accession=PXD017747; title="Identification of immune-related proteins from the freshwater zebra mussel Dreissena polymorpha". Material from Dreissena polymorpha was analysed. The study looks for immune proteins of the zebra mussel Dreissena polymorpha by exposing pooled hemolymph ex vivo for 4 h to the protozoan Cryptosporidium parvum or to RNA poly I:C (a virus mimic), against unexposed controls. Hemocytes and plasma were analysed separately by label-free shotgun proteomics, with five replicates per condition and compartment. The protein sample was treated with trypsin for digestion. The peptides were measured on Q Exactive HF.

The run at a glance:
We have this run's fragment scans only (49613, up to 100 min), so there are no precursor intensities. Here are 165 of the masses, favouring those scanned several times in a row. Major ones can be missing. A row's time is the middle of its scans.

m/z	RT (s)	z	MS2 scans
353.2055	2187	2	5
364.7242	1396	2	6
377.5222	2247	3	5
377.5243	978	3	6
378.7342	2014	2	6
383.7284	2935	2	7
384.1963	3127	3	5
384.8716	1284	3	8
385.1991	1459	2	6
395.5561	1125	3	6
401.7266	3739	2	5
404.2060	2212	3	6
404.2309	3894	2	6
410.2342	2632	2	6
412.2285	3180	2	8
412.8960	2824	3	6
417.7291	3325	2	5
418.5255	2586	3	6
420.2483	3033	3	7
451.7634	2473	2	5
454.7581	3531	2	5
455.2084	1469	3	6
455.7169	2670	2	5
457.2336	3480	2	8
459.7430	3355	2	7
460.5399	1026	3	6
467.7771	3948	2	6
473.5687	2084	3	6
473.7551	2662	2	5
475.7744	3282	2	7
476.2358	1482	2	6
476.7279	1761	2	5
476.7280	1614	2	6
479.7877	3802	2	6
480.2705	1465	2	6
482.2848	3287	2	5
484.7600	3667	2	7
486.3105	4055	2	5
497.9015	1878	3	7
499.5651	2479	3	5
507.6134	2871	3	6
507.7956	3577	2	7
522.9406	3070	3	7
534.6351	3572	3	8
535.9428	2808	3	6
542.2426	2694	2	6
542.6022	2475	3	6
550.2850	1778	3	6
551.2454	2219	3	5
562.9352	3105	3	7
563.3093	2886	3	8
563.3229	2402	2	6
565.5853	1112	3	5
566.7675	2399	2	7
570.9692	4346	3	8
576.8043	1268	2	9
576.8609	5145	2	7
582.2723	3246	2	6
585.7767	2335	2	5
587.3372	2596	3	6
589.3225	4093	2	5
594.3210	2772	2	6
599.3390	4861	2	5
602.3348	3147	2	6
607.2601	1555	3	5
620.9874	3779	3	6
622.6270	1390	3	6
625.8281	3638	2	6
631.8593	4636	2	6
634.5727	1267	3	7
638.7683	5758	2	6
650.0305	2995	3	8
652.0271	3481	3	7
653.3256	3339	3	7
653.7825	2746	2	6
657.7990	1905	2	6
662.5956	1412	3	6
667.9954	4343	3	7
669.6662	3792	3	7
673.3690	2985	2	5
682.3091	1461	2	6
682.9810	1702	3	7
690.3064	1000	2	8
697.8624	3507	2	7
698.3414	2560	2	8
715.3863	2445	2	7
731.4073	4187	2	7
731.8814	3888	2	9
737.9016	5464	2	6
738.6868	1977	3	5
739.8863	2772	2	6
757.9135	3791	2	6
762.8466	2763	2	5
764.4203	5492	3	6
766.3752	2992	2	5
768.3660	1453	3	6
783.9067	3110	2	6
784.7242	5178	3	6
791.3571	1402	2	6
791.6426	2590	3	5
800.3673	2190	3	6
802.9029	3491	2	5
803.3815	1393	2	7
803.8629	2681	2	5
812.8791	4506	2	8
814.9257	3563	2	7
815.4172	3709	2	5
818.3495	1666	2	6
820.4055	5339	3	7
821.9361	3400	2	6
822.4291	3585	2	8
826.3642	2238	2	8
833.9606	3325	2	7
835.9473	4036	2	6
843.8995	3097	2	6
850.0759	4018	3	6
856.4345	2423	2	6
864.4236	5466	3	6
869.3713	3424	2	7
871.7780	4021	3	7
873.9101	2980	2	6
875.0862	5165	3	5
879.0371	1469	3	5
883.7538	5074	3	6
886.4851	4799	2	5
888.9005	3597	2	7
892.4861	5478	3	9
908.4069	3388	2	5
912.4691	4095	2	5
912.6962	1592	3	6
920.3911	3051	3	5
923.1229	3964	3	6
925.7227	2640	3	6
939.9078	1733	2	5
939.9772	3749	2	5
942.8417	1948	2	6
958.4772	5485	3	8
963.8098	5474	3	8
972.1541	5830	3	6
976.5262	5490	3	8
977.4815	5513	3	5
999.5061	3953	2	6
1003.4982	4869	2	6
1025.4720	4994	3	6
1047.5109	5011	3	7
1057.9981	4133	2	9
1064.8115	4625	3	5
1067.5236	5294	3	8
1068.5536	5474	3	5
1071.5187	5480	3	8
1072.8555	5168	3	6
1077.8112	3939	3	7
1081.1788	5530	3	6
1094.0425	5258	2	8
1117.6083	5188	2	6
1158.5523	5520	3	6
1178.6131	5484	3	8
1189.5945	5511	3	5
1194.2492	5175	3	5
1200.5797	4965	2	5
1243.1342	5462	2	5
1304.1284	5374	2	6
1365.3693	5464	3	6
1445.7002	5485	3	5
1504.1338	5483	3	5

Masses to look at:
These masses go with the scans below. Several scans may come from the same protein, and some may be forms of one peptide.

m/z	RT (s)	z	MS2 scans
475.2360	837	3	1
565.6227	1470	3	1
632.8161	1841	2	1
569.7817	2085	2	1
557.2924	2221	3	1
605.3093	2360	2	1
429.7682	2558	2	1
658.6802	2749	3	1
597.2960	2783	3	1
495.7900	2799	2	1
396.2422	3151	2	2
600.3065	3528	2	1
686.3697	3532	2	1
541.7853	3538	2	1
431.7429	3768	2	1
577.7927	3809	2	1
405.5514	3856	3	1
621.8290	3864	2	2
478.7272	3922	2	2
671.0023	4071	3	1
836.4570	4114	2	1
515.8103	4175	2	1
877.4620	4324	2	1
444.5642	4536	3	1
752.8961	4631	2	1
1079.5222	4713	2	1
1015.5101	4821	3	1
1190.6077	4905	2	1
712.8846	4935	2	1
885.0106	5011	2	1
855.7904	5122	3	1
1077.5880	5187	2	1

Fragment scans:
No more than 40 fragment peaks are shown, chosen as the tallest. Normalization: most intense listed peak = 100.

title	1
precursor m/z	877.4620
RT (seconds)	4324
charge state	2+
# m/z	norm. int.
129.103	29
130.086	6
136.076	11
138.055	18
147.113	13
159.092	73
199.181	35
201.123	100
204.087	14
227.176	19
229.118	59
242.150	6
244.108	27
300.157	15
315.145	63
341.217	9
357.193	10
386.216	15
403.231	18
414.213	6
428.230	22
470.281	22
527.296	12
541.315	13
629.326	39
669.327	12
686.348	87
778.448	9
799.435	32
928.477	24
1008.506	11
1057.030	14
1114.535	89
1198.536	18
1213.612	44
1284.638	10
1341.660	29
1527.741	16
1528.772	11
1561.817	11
Call: IIWGAVGEEIGPENAAK
Match probability: 99%
Interpreted peaks:
  147.113 y1
  403.231 y4
  629.326 y6
  686.348 y7
  799.435 y8
  928.477 y9
  1114.535 y11
  1213.612 y12
  1284.638 y13
  1341.660 y14
  1527.741 y15
  227.176 b2
  470.281 b4
  541.315 b5
  129.103 y1-H2O
  130.086 y1-NH3
  201.123 y2-NH3
  669.327 y7-NH3
  199.181 a2
  244.108 int WG
  300.157 int EIG
  315.145 int WGA
  357.193 int IWG
  414.213 int WGAV
  428.230 int IWGA
  159.092 immonium W

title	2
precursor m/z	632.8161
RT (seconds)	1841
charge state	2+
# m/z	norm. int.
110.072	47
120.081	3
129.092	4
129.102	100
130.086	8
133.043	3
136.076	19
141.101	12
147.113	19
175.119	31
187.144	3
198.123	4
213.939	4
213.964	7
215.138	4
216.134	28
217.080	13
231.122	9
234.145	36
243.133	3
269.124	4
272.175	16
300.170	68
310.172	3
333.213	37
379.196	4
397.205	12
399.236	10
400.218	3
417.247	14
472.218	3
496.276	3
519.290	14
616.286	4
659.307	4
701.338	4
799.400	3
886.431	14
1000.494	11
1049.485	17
Call: SKYSATMVSYK
Match probability: 99%
Interpreted peaks:
  147.113 y1
  310.172 y2
  397.205 y3
  496.276 y4
  799.400 y7
  886.431 y8
  1049.485 y9
  216.134 b2
  379.196 b3
  129.102 y1-H2O
  130.086 y1-NH3
  198.123 b2-H2O
  136.076 immonium Y

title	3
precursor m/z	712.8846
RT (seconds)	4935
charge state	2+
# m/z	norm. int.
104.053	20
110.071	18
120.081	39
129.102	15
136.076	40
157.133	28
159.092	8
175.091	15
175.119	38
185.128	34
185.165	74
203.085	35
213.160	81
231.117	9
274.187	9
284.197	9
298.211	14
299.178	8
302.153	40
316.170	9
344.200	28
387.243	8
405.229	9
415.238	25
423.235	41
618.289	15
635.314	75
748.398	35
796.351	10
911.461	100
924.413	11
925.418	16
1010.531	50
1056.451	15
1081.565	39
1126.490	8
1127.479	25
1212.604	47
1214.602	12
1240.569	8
Call: IVMAVYLPDFTR
Match probability: 99%
Interpreted peaks:
  175.119 y1
  423.235 y3
  635.314 y5
  748.398 y6
  911.461 y7
  1010.531 y8
  1081.565 y9
  1212.604 y10
  213.160 b2
  344.200 b3
  415.238 b4
  405.229 y3-H2O
  618.289 y5-NH3
  185.165 a2
  387.243 a4
  175.091 int MA-CO
  203.085 int MA
  231.117 int VM
  302.153 int VMA
  104.053 immonium M
  120.081 immonium F
  136.076 immonium Y

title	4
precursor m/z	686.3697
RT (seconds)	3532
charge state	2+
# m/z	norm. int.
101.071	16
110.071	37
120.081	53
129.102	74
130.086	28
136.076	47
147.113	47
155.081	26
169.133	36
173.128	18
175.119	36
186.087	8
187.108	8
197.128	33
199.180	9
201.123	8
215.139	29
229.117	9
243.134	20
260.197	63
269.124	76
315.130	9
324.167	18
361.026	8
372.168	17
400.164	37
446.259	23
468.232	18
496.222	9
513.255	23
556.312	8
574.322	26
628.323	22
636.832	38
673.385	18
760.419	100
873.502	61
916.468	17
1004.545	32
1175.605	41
Call: VPGNMISVQADLK
Match probability: 99%
Interpreted peaks:
  147.113 y1
  260.197 y2
  446.259 y4
  574.322 y5
  673.385 y6
  760.419 y7
  873.502 y8
  1004.545 y9
  1175.605 y11
  636.832 y12 2+
  197.128 b2
  129.102 y1-H2O
  130.086 y1-NH3
  556.312 y5-H2O
  628.323 y12-NH3 2+
  169.133 a2
  155.081 int PG
  173.128 int IS-CO
  187.108 int SV
  201.123 int IS
  229.117 int DL
  269.124 int PGN
  315.130 int QAD
  400.164 int PGNM
  101.071 immonium Q

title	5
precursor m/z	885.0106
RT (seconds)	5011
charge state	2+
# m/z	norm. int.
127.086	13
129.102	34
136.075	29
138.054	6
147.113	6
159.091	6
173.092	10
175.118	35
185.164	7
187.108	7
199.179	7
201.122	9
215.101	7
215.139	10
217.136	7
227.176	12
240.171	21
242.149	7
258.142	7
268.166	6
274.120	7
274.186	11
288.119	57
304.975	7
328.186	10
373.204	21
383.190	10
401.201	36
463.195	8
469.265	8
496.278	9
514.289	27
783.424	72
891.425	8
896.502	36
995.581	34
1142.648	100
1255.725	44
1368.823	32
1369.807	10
Call: TADILIFVLPHQFVR
Match probability: 99%
Interpreted peaks:
  175.118 y1
  274.186 y2
  783.424 y6
  896.502 y7
  995.581 y8
  1142.648 y9
  1255.725 y10
  1368.823 y11
  173.092 b2
  288.119 b3
  401.201 b4
  514.289 b5
  383.190 b4-H2O
  496.278 b5-H2O
  199.179 int IL-CO
  227.176 int IL

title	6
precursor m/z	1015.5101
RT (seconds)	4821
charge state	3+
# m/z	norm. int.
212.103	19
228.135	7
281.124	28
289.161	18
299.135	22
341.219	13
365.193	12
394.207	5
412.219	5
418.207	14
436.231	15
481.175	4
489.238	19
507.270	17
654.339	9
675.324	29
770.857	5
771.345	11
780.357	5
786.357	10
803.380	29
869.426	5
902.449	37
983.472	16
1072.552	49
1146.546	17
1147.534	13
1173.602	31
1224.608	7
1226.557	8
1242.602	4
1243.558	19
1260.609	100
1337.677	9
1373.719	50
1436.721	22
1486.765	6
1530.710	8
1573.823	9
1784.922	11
Call: NLHAAFTNNYNPNSILSTGIVQWAENR
Match probability: 90%
Interpreted peaks:
  289.161 y2
  418.207 y3
  489.238 y4
  675.324 y5
  803.380 y6
  902.449 y7
  1072.552 y9
  1173.602 y10
  1373.719 y12
  1573.823 y14
  1784.922 y16
  228.135 b2
  365.193 b3
  436.231 b4
  507.270 b5
  654.339 b6
  869.426 b8
  983.472 b9
  1146.546 b10
  786.357 y6-NH3
  1242.602 y11-H2O
  1243.558 b11-NH3
  770.857 b14-H2O 2+
  771.345 b14-NH3 2+
  212.103 int NP
  281.124 int PNS-H2O
  299.135 int PNS
  341.219 int IVQ
  412.219 int PNSI

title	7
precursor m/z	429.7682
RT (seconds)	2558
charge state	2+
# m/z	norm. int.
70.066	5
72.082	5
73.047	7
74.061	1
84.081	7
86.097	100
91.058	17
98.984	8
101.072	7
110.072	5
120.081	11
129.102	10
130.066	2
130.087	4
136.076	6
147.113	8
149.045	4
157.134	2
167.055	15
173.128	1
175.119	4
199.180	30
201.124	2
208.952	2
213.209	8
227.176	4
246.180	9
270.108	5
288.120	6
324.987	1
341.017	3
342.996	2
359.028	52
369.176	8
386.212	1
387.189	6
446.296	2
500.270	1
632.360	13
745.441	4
Call: LLGETVVK
Match probability: 98%
Interpreted peaks:
  147.113 y1
  246.180 y2
  446.296 y4
  632.360 y6
  745.441 y7
  227.176 b2
  129.102 y1-H2O
  130.087 y1-NH3
  199.180 a2
  173.128 int TV-CO
  201.124 int TV
  270.108 int GET-H2O
  288.120 int GET
  387.189 int GETV
  72.082 immonium V
  84.081 immonium K-NH3
  86.097 immonium L/I

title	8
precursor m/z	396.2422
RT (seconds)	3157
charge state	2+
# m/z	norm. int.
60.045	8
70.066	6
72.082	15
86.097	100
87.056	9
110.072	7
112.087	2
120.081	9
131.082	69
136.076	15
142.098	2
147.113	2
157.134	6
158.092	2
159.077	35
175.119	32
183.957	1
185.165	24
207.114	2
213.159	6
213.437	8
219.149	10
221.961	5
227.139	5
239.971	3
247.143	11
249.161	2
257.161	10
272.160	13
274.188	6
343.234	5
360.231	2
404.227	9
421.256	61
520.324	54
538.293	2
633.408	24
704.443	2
Call: SALVFVR
Match probability: 99%
Interpreted peaks:
  175.119 y1
  274.188 y2
  421.256 y3
  520.324 y4
  633.408 y5
  704.443 y6
  159.077 b2
  272.160 b3
  158.092 y1-NH3
  257.161 y2-NH3
  404.227 y3-NH3
  60.045 a1
  131.082 a2
  185.165 int LV-CO
  213.159 int LV
  219.149 int VF-CO
  247.143 int VF
  360.231 int LVF
  72.082 immonium V
  86.097 immonium L/I
  112.087 immonium R-NH3
  120.081 immonium F

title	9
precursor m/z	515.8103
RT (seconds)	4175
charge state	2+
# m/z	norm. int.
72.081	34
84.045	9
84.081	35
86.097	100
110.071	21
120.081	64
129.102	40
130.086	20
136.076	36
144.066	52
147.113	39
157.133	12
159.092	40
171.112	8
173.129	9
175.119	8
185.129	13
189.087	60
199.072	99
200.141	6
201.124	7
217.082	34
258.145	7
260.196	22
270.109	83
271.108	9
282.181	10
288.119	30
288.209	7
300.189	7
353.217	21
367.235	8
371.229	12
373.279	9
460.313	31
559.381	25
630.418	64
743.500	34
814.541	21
Call: DTALAVSLIK
Match probability: 99%
Interpreted peaks:
  147.113 y1
  260.196 y2
  373.279 y3
  460.313 y4
  559.381 y5
  630.418 y6
  743.500 y7
  814.541 y8
  217.082 b2
  288.119 b3
  129.102 y1-H2O
  130.086 y1-NH3
  199.072 b2-H2O
  270.109 b3-H2O
  189.087 a2
  157.133 int AL-CO
  171.112 int AV
  173.129 int SL-CO
  185.129 int AL
  201.124 int SL
  258.145 int AVS
  282.181 int VSL-H2O
  300.189 int VSL
  371.229 int LAVS
  72.081 immonium V
  84.081 immonium K-NH3
  86.097 immonium L/I

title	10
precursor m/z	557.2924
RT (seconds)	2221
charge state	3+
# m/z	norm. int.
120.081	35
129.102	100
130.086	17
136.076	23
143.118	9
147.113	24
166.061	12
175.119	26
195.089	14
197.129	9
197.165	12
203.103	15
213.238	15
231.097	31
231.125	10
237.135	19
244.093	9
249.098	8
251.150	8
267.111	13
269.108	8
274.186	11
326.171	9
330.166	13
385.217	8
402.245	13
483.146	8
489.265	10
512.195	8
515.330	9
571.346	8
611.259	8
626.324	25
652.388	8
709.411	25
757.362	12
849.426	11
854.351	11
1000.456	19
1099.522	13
Call: KLTEVVNEMHENVK
Match probability: 90%
Interpreted peaks:
  147.113 y1
  489.265 y4
  626.324 y5
  757.362 y6
  1000.456 y8
  1099.522 y9
  571.346 b5
  129.102 y1-H2O
  130.086 y1-NH3

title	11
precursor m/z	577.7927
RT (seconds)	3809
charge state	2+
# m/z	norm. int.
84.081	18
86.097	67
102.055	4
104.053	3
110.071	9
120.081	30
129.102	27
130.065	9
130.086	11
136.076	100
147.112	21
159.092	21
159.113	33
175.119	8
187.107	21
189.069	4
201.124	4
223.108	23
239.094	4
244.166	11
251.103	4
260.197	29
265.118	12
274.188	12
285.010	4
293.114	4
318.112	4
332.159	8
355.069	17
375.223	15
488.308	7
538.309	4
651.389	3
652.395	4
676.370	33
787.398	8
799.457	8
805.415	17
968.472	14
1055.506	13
Call: VSYEGMIDLK
Match probability: 99%
Interpreted peaks:
  147.112 y1
  260.197 y2
  375.223 y3
  488.308 y4
  676.370 y6
  805.415 y7
  968.472 y8
  1055.506 y9
  187.107 b2
  129.102 y1-H2O
  130.086 y1-NH3
  787.398 y7-H2O
  332.159 b3-H2O
  159.113 a2
  189.069 int GM
  223.108 int SY-CO
  251.103 int SY
  265.118 int YE-CO
  293.114 int YE
  318.112 int EGM
  84.081 immonium K-NH3
  86.097 immonium L/I
  102.055 immonium E
  104.053 immonium M
  136.076 immonium Y

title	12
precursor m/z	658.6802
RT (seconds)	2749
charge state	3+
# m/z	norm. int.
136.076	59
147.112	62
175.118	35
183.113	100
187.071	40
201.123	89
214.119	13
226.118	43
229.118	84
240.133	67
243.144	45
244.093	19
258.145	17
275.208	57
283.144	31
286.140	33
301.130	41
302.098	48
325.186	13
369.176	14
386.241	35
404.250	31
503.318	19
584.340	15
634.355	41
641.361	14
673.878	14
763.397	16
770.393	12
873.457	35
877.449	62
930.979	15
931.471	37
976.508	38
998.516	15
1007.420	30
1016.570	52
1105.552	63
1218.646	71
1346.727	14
Call: LDGEVNKLEVNEMVEKK
Match probability: 99%
Interpreted peaks:
  147.112 y1
  275.208 y2
  404.250 y3
  503.318 y4
  634.355 y5
  763.397 y6
  877.449 y7
  976.508 y8
  1105.552 y9
  1218.646 y10
  1346.727 y11
  673.878 y11 2+
  873.457 y15 2+
  930.979 y16 2+
  229.118 b2
  286.140 b3
  998.516 b9
  386.241 y3-H2O
  201.123 a2
  258.145 a3
  187.071 int GE
  214.119 int VN
  243.144 int NK
  244.093 int NE
  302.098 int DGE

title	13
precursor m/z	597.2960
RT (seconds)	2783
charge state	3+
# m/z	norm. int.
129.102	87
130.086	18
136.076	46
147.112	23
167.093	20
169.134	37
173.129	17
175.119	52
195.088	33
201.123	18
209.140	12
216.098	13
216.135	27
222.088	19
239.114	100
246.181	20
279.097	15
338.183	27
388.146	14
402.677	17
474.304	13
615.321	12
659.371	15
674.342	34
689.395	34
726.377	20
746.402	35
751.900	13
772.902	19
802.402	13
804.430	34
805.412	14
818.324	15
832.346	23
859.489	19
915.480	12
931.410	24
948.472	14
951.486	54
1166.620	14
Call: ISC[+57.0215]NHGYVLSGENIVK
Match probability: 90%
Interpreted peaks:
  147.112 y1
  246.181 y2
  659.371 y6
  746.402 y7
  859.489 y8
  201.123 b2
  832.346 b7
  931.410 b8
  129.102 y1-H2O
  130.086 y1-NH3
  173.129 a2
  388.146 int SGEN
  136.076 immonium Y

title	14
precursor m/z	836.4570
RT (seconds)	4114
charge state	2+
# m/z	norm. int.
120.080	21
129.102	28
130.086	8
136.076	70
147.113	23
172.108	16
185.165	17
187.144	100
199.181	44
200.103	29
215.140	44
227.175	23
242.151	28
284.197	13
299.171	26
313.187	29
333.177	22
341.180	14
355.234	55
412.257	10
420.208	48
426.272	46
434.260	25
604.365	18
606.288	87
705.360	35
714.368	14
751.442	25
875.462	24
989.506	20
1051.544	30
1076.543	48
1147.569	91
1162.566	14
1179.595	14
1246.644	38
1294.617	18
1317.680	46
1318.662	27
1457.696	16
Call: LLQAVASNGIVWSGEK
Match probability: 99%
Interpreted peaks:
  147.113 y1
  333.177 y3
  420.208 y4
  606.288 y5
  705.360 y6
  875.462 y8
  989.506 y9
  1076.543 y10
  1147.569 y11
  1246.644 y12
  1317.680 y13
  227.175 b2
  355.234 b3
  426.272 b4
  129.102 y1-H2O
  130.086 y1-NH3
  714.368 y14-H2O 2+
  199.181 a2
  172.108 int QA-CO
  200.103 int QA
  242.151 int LQ
  299.171 int QAV
  313.187 int LQA
  412.257 int LQAV
Probably co-isolated: TLYDQGNEFGISSIK (2+, m/z 836.42): b2 215.140, y4 434.260, y6 604.365, y10 1051.544, y11 1179.595, y13 1457.696

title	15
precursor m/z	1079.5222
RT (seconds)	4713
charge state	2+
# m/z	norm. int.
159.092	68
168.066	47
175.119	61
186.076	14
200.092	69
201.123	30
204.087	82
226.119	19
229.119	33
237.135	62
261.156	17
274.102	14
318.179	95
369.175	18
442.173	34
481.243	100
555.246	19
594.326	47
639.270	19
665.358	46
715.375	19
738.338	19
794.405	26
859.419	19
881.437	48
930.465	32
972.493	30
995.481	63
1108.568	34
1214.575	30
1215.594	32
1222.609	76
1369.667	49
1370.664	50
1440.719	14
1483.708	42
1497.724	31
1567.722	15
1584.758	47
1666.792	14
Call: IDGTWTNFNLNSEALYGNK as its M+1 isotope
Match probability: 99%
Interpreted peaks:
  261.156 y2
  318.179 y3
  481.243 y4
  594.326 y5
  665.358 y6
  794.405 y7
  881.437 y8
  995.481 y9
  1108.568 y10
  1222.609 y11
  1369.667 y12
  1483.708 y13
  1584.758 y14
  229.119 b2
  369.175 b4-H2O
  201.123 a2
  274.102 int DGT
  159.092 immonium W
  1370.664 y12 13C

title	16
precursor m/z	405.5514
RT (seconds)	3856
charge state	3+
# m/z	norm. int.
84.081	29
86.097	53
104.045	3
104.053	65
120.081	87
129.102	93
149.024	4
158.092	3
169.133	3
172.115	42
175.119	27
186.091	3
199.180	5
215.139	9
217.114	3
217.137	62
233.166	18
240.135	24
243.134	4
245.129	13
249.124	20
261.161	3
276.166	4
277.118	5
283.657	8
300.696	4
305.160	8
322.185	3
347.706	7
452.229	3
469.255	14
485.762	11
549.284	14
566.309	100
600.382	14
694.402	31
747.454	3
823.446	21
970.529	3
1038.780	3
Call: MLFEKPFFR
Match probability: 99%
Interpreted peaks:
  175.119 y1
  322.185 y2
  469.255 y3
  566.309 y4
  283.657 y4 2+
  694.402 y5
  347.706 y5 2+
  823.446 y6
  485.762 y7 2+
  245.129 b2
  158.092 y1-NH3
  305.160 y2-NH3
  452.229 y3-NH3
  549.284 y4-NH3
  217.137 a2
  233.166 int LF-CO
  249.124 int FE-CO
  261.161 int LF
  277.118 int FE
  84.081 immonium K-NH3
  86.097 immonium L/I
  104.053 immonium M
  120.081 immonium F

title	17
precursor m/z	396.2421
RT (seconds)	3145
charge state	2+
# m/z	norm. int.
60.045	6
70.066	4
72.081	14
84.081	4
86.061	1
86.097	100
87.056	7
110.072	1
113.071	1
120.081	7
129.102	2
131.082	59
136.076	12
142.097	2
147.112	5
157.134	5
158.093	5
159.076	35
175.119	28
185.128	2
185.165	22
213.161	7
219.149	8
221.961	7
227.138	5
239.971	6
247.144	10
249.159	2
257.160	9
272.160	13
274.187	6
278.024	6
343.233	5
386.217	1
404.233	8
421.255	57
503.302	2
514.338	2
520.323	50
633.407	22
The same precursor as scan 8 and at about the same time. Recurring here: scan 8's b2, b3, y1, y2, y3, y4 and y5.
Call: SALVFVR
Match probability: 95%
Interpreted peaks:
  175.119 y1
  274.187 y2
  421.255 y3
  520.323 y4
  633.407 y5
  159.076 b2
  272.160 b3
  158.093 y1-NH3
  257.160 y2-NH3
  404.233 y3-NH3
  503.302 y4-NH3
  60.045 a1
  131.082 a2
  157.134 int AL-CO
  185.128 int AL
  185.165 int LV-CO
  213.161 int LV
  219.149 int VF-CO
  247.144 int VF
  72.081 immonium V
  86.097 immonium L/I
  120.081 immonium F

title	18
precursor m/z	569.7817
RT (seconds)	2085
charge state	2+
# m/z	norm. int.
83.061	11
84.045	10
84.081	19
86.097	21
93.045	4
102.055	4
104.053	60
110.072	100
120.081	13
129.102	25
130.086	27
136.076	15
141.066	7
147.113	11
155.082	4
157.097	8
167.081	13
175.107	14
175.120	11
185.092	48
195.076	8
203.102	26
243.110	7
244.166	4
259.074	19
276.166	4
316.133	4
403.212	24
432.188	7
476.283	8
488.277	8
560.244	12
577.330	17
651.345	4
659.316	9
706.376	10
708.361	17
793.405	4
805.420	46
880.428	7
Call: TTMPGYNQVK
Match probability: 99%
Interpreted peaks:
  147.113 y1
  488.277 y4
  651.345 y5
  708.361 y6
  805.420 y7
  403.212 y7 2+
  203.102 b2
  129.102 y1-H2O
  130.086 y1-NH3
  185.092 b2-H2O
  316.133 b3-H2O
  175.107 a2
  155.082 int PG
  243.110 int NQ
  432.188 int PGYN
  560.244 int PGYNQ
  659.316 int PGYNQV
  84.045 immonium Q-NH3
  84.081 immonium K-NH3
  104.053 immonium M
  136.076 immonium Y

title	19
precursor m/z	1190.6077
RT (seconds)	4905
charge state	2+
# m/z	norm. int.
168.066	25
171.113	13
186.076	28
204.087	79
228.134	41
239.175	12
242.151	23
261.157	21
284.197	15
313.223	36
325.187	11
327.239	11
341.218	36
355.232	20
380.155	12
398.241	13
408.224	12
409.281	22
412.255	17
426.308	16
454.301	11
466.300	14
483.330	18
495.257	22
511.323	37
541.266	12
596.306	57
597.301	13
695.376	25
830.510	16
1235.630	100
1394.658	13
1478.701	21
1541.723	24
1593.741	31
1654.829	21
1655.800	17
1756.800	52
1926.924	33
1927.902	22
Call: VAGLLGIYDNEPSNELVTSFNK
Match probability: 99%
Interpreted peaks:
  261.157 y2
  408.224 y3
  495.257 y4
  596.306 y5
  695.376 y6
  1235.630 y11
  1478.701 y13
  1593.741 y14
  1756.800 y15
  1926.924 y17
  171.113 b2
  228.134 b3
  341.218 b4
  454.301 b5
  511.323 b6
  313.223 a4
  426.308 a5
  483.330 a6
  242.151 int AGL
  284.197 int GLL
  355.232 int AGLL

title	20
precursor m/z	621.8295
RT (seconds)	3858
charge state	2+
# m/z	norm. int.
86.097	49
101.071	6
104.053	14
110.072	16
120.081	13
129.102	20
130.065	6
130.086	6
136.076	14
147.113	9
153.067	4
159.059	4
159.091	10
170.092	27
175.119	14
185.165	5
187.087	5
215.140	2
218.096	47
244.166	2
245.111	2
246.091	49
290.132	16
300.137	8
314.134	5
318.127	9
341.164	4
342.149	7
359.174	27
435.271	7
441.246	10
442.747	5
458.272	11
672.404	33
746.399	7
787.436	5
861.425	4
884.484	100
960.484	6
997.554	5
Call: NMIPDTLPSVR
Match probability: 99%
Interpreted peaks:
  175.119 y1
  458.272 y4
  672.404 y6
  787.436 y7
  884.484 y8
  442.747 y8 2+
  246.091 b2
  359.174 b3
  441.246 y4-NH3
  341.164 b3-H2O
  342.149 b3-NH3
  218.096 a2
  215.140 int TL
  314.134 int PDT
  86.097 immonium L/I
  104.053 immonium M

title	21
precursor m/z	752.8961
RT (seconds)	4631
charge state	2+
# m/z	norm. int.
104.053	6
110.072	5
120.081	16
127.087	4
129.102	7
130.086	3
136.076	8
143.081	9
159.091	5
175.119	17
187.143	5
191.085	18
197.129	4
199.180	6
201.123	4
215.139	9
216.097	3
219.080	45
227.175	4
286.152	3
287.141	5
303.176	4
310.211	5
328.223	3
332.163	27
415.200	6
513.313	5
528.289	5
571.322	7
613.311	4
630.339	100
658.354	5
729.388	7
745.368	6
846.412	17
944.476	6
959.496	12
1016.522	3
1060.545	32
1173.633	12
Call: SMIITLTDPMVQR
Match probability: 99%
Interpreted peaks:
  175.119 y1
  303.176 y2
  630.339 y5
  745.368 y6
  846.412 y7
  959.496 y8
  1060.545 y9
  1173.633 y10
  219.080 b2
  332.163 b3
  286.152 y2-NH3
  613.311 y5-NH3
  415.200 y7-NH3 2+
  528.289 b5-H2O
  191.085 a2
  187.143 int IT-CO
  197.129 int IT-H2O
  199.180 int II-CO
  215.139 int IT
  227.175 int II
  310.211 int IIT-H2O
  328.223 int IIT
  104.053 immonium M

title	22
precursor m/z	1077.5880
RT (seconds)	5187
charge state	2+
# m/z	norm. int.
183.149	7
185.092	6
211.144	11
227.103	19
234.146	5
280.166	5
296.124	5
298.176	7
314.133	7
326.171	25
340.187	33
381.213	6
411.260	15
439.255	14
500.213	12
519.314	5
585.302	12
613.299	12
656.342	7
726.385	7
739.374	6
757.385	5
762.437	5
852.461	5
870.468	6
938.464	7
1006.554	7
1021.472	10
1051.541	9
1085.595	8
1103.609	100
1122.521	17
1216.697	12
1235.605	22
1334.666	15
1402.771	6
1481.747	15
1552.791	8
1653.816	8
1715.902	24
Call: LPEVPSEWLPPFSGVATISK
Match probability: 90%
Interpreted peaks:
  234.146 y2
  519.314 y5
  762.437 y8
  1006.554 y10
  1103.609 y11
  1216.697 y12
  1402.771 y13
  1715.902 y16
  211.144 b2
  340.187 b3
  439.255 b4
  938.464 b8
  1051.541 b9
  1085.595 y11-H2O
  183.149 a2
  411.260 a4
  185.092 int PS
  227.103 int PE
  296.124 int PSE-H2O
  314.133 int PSE
  326.171 int PEV
  500.213 int PSEW
  585.302 int PPFSGV
  613.299 int PSEWL

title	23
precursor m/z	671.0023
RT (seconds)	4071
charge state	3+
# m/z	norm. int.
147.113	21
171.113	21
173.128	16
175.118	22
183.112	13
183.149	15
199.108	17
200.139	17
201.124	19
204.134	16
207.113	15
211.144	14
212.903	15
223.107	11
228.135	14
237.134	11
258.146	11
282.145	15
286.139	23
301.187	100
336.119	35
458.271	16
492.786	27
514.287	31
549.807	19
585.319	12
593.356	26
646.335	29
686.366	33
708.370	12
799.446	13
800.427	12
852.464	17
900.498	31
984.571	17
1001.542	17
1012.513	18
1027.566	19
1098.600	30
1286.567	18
Call: DGLLNIVGGC[+57.0215]C[+57.0215]GTTPAHIR
Match probability: 90%
Interpreted peaks:
  175.118 y1
  593.356 y5
  852.464 y8
  1012.513 y9
  1286.567 y12
  286.139 b3
  258.146 a3

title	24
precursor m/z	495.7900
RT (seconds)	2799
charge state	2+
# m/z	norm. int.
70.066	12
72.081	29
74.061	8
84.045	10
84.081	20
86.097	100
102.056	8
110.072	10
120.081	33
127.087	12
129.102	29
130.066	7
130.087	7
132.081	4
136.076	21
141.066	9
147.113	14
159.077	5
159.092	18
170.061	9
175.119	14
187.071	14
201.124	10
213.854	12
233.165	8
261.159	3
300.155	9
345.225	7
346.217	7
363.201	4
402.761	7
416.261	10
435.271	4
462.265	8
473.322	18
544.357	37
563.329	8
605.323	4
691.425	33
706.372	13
Call: ADLFAGIRK
Match probability: 90%
Interpreted peaks:
  147.113 y1
  473.322 y4
  544.357 y5
  691.425 y6
  346.217 y6 2+
  402.761 y7 2+
  187.071 b2
  300.155 b3
  129.102 y1-H2O
  130.087 y1-NH3
  159.077 a2
  233.165 int LF-CO
  261.159 int LF
  84.081 immonium K-NH3
  86.097 immonium L/I
  120.081 immonium F

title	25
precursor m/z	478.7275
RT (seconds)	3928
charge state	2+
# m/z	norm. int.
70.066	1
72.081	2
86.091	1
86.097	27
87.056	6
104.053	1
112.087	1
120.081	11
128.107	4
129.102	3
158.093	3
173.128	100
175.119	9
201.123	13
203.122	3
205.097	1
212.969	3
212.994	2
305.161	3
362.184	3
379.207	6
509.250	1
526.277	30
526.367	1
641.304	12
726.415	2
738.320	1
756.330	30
Call: SLDDFGFR
Match probability: 99%
Interpreted peaks:
  175.119 y1
  379.207 y3
  526.277 y4
  641.304 y5
  756.330 y6
  201.123 b2
  158.093 y1-NH3
  305.161 y2-NH3
  362.184 y3-NH3
  509.250 y4-NH3
  738.320 y6-H2O
  173.128 a2
  205.097 int FG
  86.097 immonium L/I
  112.087 immonium R-NH3
  120.081 immonium F

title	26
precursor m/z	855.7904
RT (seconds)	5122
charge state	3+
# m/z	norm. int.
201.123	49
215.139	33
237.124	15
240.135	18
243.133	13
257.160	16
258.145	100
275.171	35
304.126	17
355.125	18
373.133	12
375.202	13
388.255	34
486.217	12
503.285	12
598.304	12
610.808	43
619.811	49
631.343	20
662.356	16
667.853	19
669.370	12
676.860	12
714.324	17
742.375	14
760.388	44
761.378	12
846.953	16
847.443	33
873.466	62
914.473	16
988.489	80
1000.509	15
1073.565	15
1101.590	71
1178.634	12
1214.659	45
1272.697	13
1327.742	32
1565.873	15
Call: VGTYLESHIHTLLLDIEQDIQK
Match probability: 99%
Interpreted peaks:
  275.171 y2
  388.255 y3
  503.285 y4
  631.343 y5
  760.388 y6
  873.466 y7
  988.489 y8
  1101.590 y9
  1214.659 y10
  1327.742 y11
  1565.873 y13
  258.145 b3
  1000.509 b9
  619.811 b11 2+
  846.953 b15 2+
  257.160 y2-H2O
  742.375 y6-H2O
  240.135 b3-H2O
  610.808 b11-H2O 2+
  215.139 int TL
  243.133 int LE
  355.125 int EQD-H2O
  373.133 int EQD
  486.217 int DIEQ

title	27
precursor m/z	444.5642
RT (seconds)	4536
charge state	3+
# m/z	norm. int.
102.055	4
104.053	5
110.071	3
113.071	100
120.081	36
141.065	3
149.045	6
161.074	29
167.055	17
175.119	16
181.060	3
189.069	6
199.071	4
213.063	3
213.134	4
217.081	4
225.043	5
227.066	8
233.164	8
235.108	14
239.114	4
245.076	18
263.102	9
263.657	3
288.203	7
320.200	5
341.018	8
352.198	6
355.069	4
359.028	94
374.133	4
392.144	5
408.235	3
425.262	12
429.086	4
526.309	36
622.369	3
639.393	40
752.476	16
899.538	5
Call: GMEDFLLTHIR
Match probability: 99%
Interpreted peaks:
  175.119 y1
  288.203 y2
  425.262 y3
  213.134 y3 2+
  526.309 y4
  263.657 y4 2+
  639.393 y5
  320.200 y5 2+
  752.476 y6
  899.538 y7
  189.069 b2
  408.235 y3-NH3
  622.369 y5-NH3
  161.074 a2
  217.081 int ED-CO
  227.066 int ED-H2O
  235.108 int DF-CO
  239.114 int TH
  245.076 int ED
  263.102 int DF
  352.198 int LTH
  374.133 int EDF-H2O
  392.144 int EDF
  102.055 immonium E
  104.053 immonium M
  110.071 immonium H
  120.081 immonium F

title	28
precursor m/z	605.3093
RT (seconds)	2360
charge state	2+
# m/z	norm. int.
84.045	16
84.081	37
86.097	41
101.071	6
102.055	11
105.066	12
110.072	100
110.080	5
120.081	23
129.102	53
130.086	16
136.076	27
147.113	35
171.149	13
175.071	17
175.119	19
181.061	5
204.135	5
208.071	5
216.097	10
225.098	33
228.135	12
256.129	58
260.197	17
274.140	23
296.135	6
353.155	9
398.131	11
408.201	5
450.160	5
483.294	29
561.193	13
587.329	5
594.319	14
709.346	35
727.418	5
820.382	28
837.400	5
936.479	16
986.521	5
Call: SSVVQN[+0.9840]GNYIK
Match probability: 98%
Interpreted peaks:
  147.113 y1
  260.197 y2
  594.319 y5
  709.346 y6
  936.479 y8
  175.071 b2
  274.140 b3
  129.102 y1-H2O
  130.086 y1-NH3
  820.382 y7-NH3
  256.129 b3-H2O
  228.135 int VQ
  450.160 int N[+0.9840]GNY
  84.045 immonium Q-NH3
  84.081 immonium K-NH3
  86.097 immonium L/I
  101.071 immonium Q
  136.076 immonium Y

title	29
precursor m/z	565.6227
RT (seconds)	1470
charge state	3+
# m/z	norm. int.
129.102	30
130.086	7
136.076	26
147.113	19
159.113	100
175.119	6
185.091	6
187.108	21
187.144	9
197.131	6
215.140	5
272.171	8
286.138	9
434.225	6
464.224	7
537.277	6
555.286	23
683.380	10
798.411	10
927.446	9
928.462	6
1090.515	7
Call: SVITTTYEDKPSSHK as its M+2 isotope
Match probability: 99%
Interpreted peaks:
  147.113 y1
  555.286 y5
  683.380 y6
  798.411 y7
  927.446 y8
  464.224 y8 2+
  1090.515 y9
  187.108 b2
  129.102 y1-H2O
  130.086 y1-NH3
  537.277 y5-H2O
  159.113 a2
  185.091 int PS
  187.144 int IT-CO
  215.140 int IT
  136.076 immonium Y

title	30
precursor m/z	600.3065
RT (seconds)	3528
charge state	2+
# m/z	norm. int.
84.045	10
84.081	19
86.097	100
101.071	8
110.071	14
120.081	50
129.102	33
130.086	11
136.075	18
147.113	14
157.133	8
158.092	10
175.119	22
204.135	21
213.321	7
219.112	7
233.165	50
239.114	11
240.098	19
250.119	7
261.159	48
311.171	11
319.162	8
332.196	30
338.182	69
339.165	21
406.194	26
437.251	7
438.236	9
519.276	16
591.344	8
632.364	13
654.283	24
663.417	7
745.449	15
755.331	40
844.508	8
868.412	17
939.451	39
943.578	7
Call: IFALTGSGDYR
Match probability: 99%
Interpreted peaks:
  175.119 y1
  338.182 y2
  654.283 y6
  755.331 y7
  868.412 y8
  939.451 y9
  261.159 b2
  332.196 b3
  158.092 y1-NH3
  233.165 a2
  219.112 int FA
  86.097 immonium L/I
  120.081 immonium F
  136.075 immonium Y
Probably co-isolated: QQVVILISDGK (2+, m/z 600.35): y1 147.113, y2 204.135, y3 319.162, y4 406.194, y5 519.276, y6 632.364, y7 745.449, y8 844.508, y9 943.578

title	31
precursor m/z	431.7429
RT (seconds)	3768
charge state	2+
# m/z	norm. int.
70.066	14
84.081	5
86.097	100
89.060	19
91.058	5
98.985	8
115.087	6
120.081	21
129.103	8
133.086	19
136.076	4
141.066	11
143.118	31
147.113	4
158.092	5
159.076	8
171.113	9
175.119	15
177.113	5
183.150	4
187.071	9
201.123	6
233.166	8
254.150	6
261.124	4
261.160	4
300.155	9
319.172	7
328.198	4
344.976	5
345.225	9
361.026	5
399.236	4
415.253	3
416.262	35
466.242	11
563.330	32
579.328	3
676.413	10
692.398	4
Relative to scan 24, this peptide measures about 128.09 Da lighter. Recurring here: that scan's b2 and b3. Moved by the same mass: scan 24's y4 to 345.225 (y3 here), y5 to 416.262 (y4 here), y6 to 563.330 (y5 here).
Call: ADLFAGIR
Match probability: 99%
Interpreted peaks:
  175.119 y1
  345.225 y3
  416.262 y4
  563.330 y5
  676.413 y6
  187.071 b2
  300.155 b3
  158.092 y1-NH3
  328.198 y3-NH3
  399.236 y4-NH3
  159.076 a2
  143.118 int GI-CO
  171.113 int GI
  233.166 int LF-CO
  261.160 int LF
  86.097 immonium L/I
  120.081 immonium F

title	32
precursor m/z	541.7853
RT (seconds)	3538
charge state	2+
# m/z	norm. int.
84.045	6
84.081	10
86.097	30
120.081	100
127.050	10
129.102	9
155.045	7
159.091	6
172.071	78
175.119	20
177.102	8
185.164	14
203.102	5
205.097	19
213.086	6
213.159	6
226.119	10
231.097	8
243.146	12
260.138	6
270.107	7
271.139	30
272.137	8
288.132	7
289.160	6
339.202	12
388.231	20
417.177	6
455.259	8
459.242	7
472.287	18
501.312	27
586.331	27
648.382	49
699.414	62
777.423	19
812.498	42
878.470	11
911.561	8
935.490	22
Call: FGTEFIVNR
Match probability: 99%
Interpreted peaks:
  175.119 y1
  289.160 y2
  388.231 y3
  501.312 y4
  648.382 y5
  777.423 y6
  878.470 y7
  935.490 y8
  205.097 b2
  272.137 y2-NH3
  459.242 y8-H2O 2+
  288.132 b3-H2O
  417.177 b4-H2O
  177.102 a2
  185.164 int IV-CO
  203.102 int TE-CO
  213.086 int TE-H2O
  213.159 int IV
  231.097 int TE
  84.045 immonium E-H2O
  86.097 immonium L/I
  120.081 immonium F
Probably co-isolated: GNVIINPLSR (2+, m/z 541.82): b2 172.071, b3 271.139, y4 472.287, y5 586.331, y6 699.414, y7 812.498, y8 911.561

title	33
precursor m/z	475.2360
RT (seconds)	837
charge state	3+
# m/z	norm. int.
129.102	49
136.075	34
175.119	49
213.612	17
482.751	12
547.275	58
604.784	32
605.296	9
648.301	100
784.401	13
Call: KSDEYNNRIER
Match probability: 98%
Interpreted peaks:
  175.119 y1
  482.751 y7 2+
  547.275 y8 2+
  604.784 y9 2+
  648.301 y10 2+
  784.401 y6-NH3
  136.075 immonium Y

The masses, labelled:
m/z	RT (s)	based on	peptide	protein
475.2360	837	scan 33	KSDEYNNRIER	VWFD domain-containing protein (A0A9D4HU52)
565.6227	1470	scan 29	SVITTTYEDKPSSHK as its M+2 isotope	VWFD domain-containing protein (A0A9D4HU52)
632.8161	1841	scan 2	SKYSATMVSYK	VWFD domain-containing protein (A0A9D4HU52)
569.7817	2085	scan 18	TTMPGYNQVK	VWFD domain-containing protein (A0A9D4HU52)
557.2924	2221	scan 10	KLTEVVNEMHENVK	Glycerol-3-phosphate dehydrogenase [NAD(+)] (A0A9D3YR99)
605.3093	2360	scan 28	SSVVQN[+0.9840]GNYIK	VWFD domain-containing protein (A0A9D4HU52)
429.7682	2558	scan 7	LLGETVVK	Glycerol-3-phosphate dehydrogenase [NAD(+)] (A0A9D3YR99)
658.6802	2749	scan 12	LDGEVNKLEVNEMVEKK	Fibrinogen C-terminal domain-containing protein (A0A9D4RJ26)
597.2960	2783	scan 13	ISC[+57.0215]NHGYVLSGENIVK	Fibrinogen C-terminal domain-containing protein (A0A9D4RJ26)
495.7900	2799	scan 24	ADLFAGIRK	VWFD domain-containing protein (A0A9D4HU52)
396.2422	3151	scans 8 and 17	SALVFVR	VWFD domain-containing protein (A0A9D4HU52)
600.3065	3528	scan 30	IFALTGSGDYR	Fibrinogen C-terminal domain-containing protein (A0A9D4RJ26)
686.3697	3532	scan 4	VPGNMISVQADLK	VWFD domain-containing protein (A0A9D4HU52)
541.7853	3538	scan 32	FGTEFIVNR	VWFD domain-containing protein (A0A9D4HU52)
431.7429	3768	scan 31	ADLFAGIR	VWFD domain-containing protein (A0A9D4HU52)
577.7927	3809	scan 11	VSYEGMIDLK	VWFD domain-containing protein (A0A9D4HU52)
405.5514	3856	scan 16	MLFEKPFFR	Glycerol-3-phosphate dehydrogenase [NAD(+)] (A0A9D3YR99)
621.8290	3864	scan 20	NMIPDTLPSVR	VWFD domain-containing protein (A0A9D4HU52)
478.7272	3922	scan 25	SLDDFGFR	VWFD domain-containing protein (A0A9D4HU52)
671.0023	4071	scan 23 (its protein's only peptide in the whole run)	DGLLNIVGGC[+57.0215]C[+57.0215]GTTPAHIR	methionine synthase (A0A9D4L8L3) (rests on one peptide)
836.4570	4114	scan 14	LLQAVASNGIVWSGEK	VWFD domain-containing protein (A0A9D4HU52)
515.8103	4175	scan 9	DTALAVSLIK	Glycerol-3-phosphate dehydrogenase [NAD(+)] (A0A9D3YR99)
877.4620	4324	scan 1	IIWGAVGEEIGPENAAK	VWFD domain-containing protein (A0A9D4HU52)
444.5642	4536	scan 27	GMEDFLLTHIR	VWFD domain-containing protein (A0A9D4HU52)
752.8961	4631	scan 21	SMIITLTDPMVQR	VWFD domain-containing protein (A0A9D4HU52)
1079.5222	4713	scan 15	IDGTWTNFNLNSEALYGNK as its M+1 isotope	VWFD domain-containing protein (A0A9D4HU52)
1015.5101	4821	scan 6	NLHAAFTNNYNPNSILSTGIVQWAENR	VWFD domain-containing protein (A0A9D4HU52)
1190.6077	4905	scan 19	VAGLLGIYDNEPSNELVTSFNK	VWFD domain-containing protein (A0A9D4HU52)
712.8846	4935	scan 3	IVMAVYLPDFTR	VWFD domain-containing protein (A0A9D4HU52)
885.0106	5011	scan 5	TADILIFVLPHQFVR	Glycerol-3-phosphate dehydrogenase [NAD(+)] (A0A9D3YR99)
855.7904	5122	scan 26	VGTYLESHIHTLLLDIEQDIQK	VWFD domain-containing protein (A0A9D4HU52)
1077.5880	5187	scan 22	LPEVPSEWLPPFSGVATISK	VWFD domain-containing protein (A0A9D4HU52)

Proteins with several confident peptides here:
- Scans 1, 2, 3, 4, 6, 8, 11, 14, 15, 17, 18, 19, 20, 21, 22, 24, 25, 26, 27, 28, 29, 31, 32 and 33: 23 peptides of VWFD domain-containing protein (DPMN_057009, A0A9D4HU52). These scans cover residues 110-124, 196-208, 398-407, 634-643, 1032-1050, 1235-1246, 1701-1708, 2220-2246, 2323-2329, 2467-2477, 2493-2501, 2724-2734, 2753-2769, 2783-2795, 2805-2815, 2834-2842, 2861-2876, 2894-2915, 2919-2929, 2972-3002 and 3118-3139 of its 3158 residues.
- Scans 5, 7, 9, 10 and 16: 5 peptides of Glycerol-3-phosphate dehydrogenase [NAD(+)] (DPMN_078870, A0A9D3YR99). These scans cover residues 50-63, 86-100, 112-121, 181-189 and 273-280 of its 350 residues.
- Scans 12, 13 and 30: 3 peptides of Fibrinogen C-terminal domain-containing protein (DPMN_032593, A0A9D4RJ26). These scans cover residues 205-221, 357-372 and 576-586 of its 709 residues.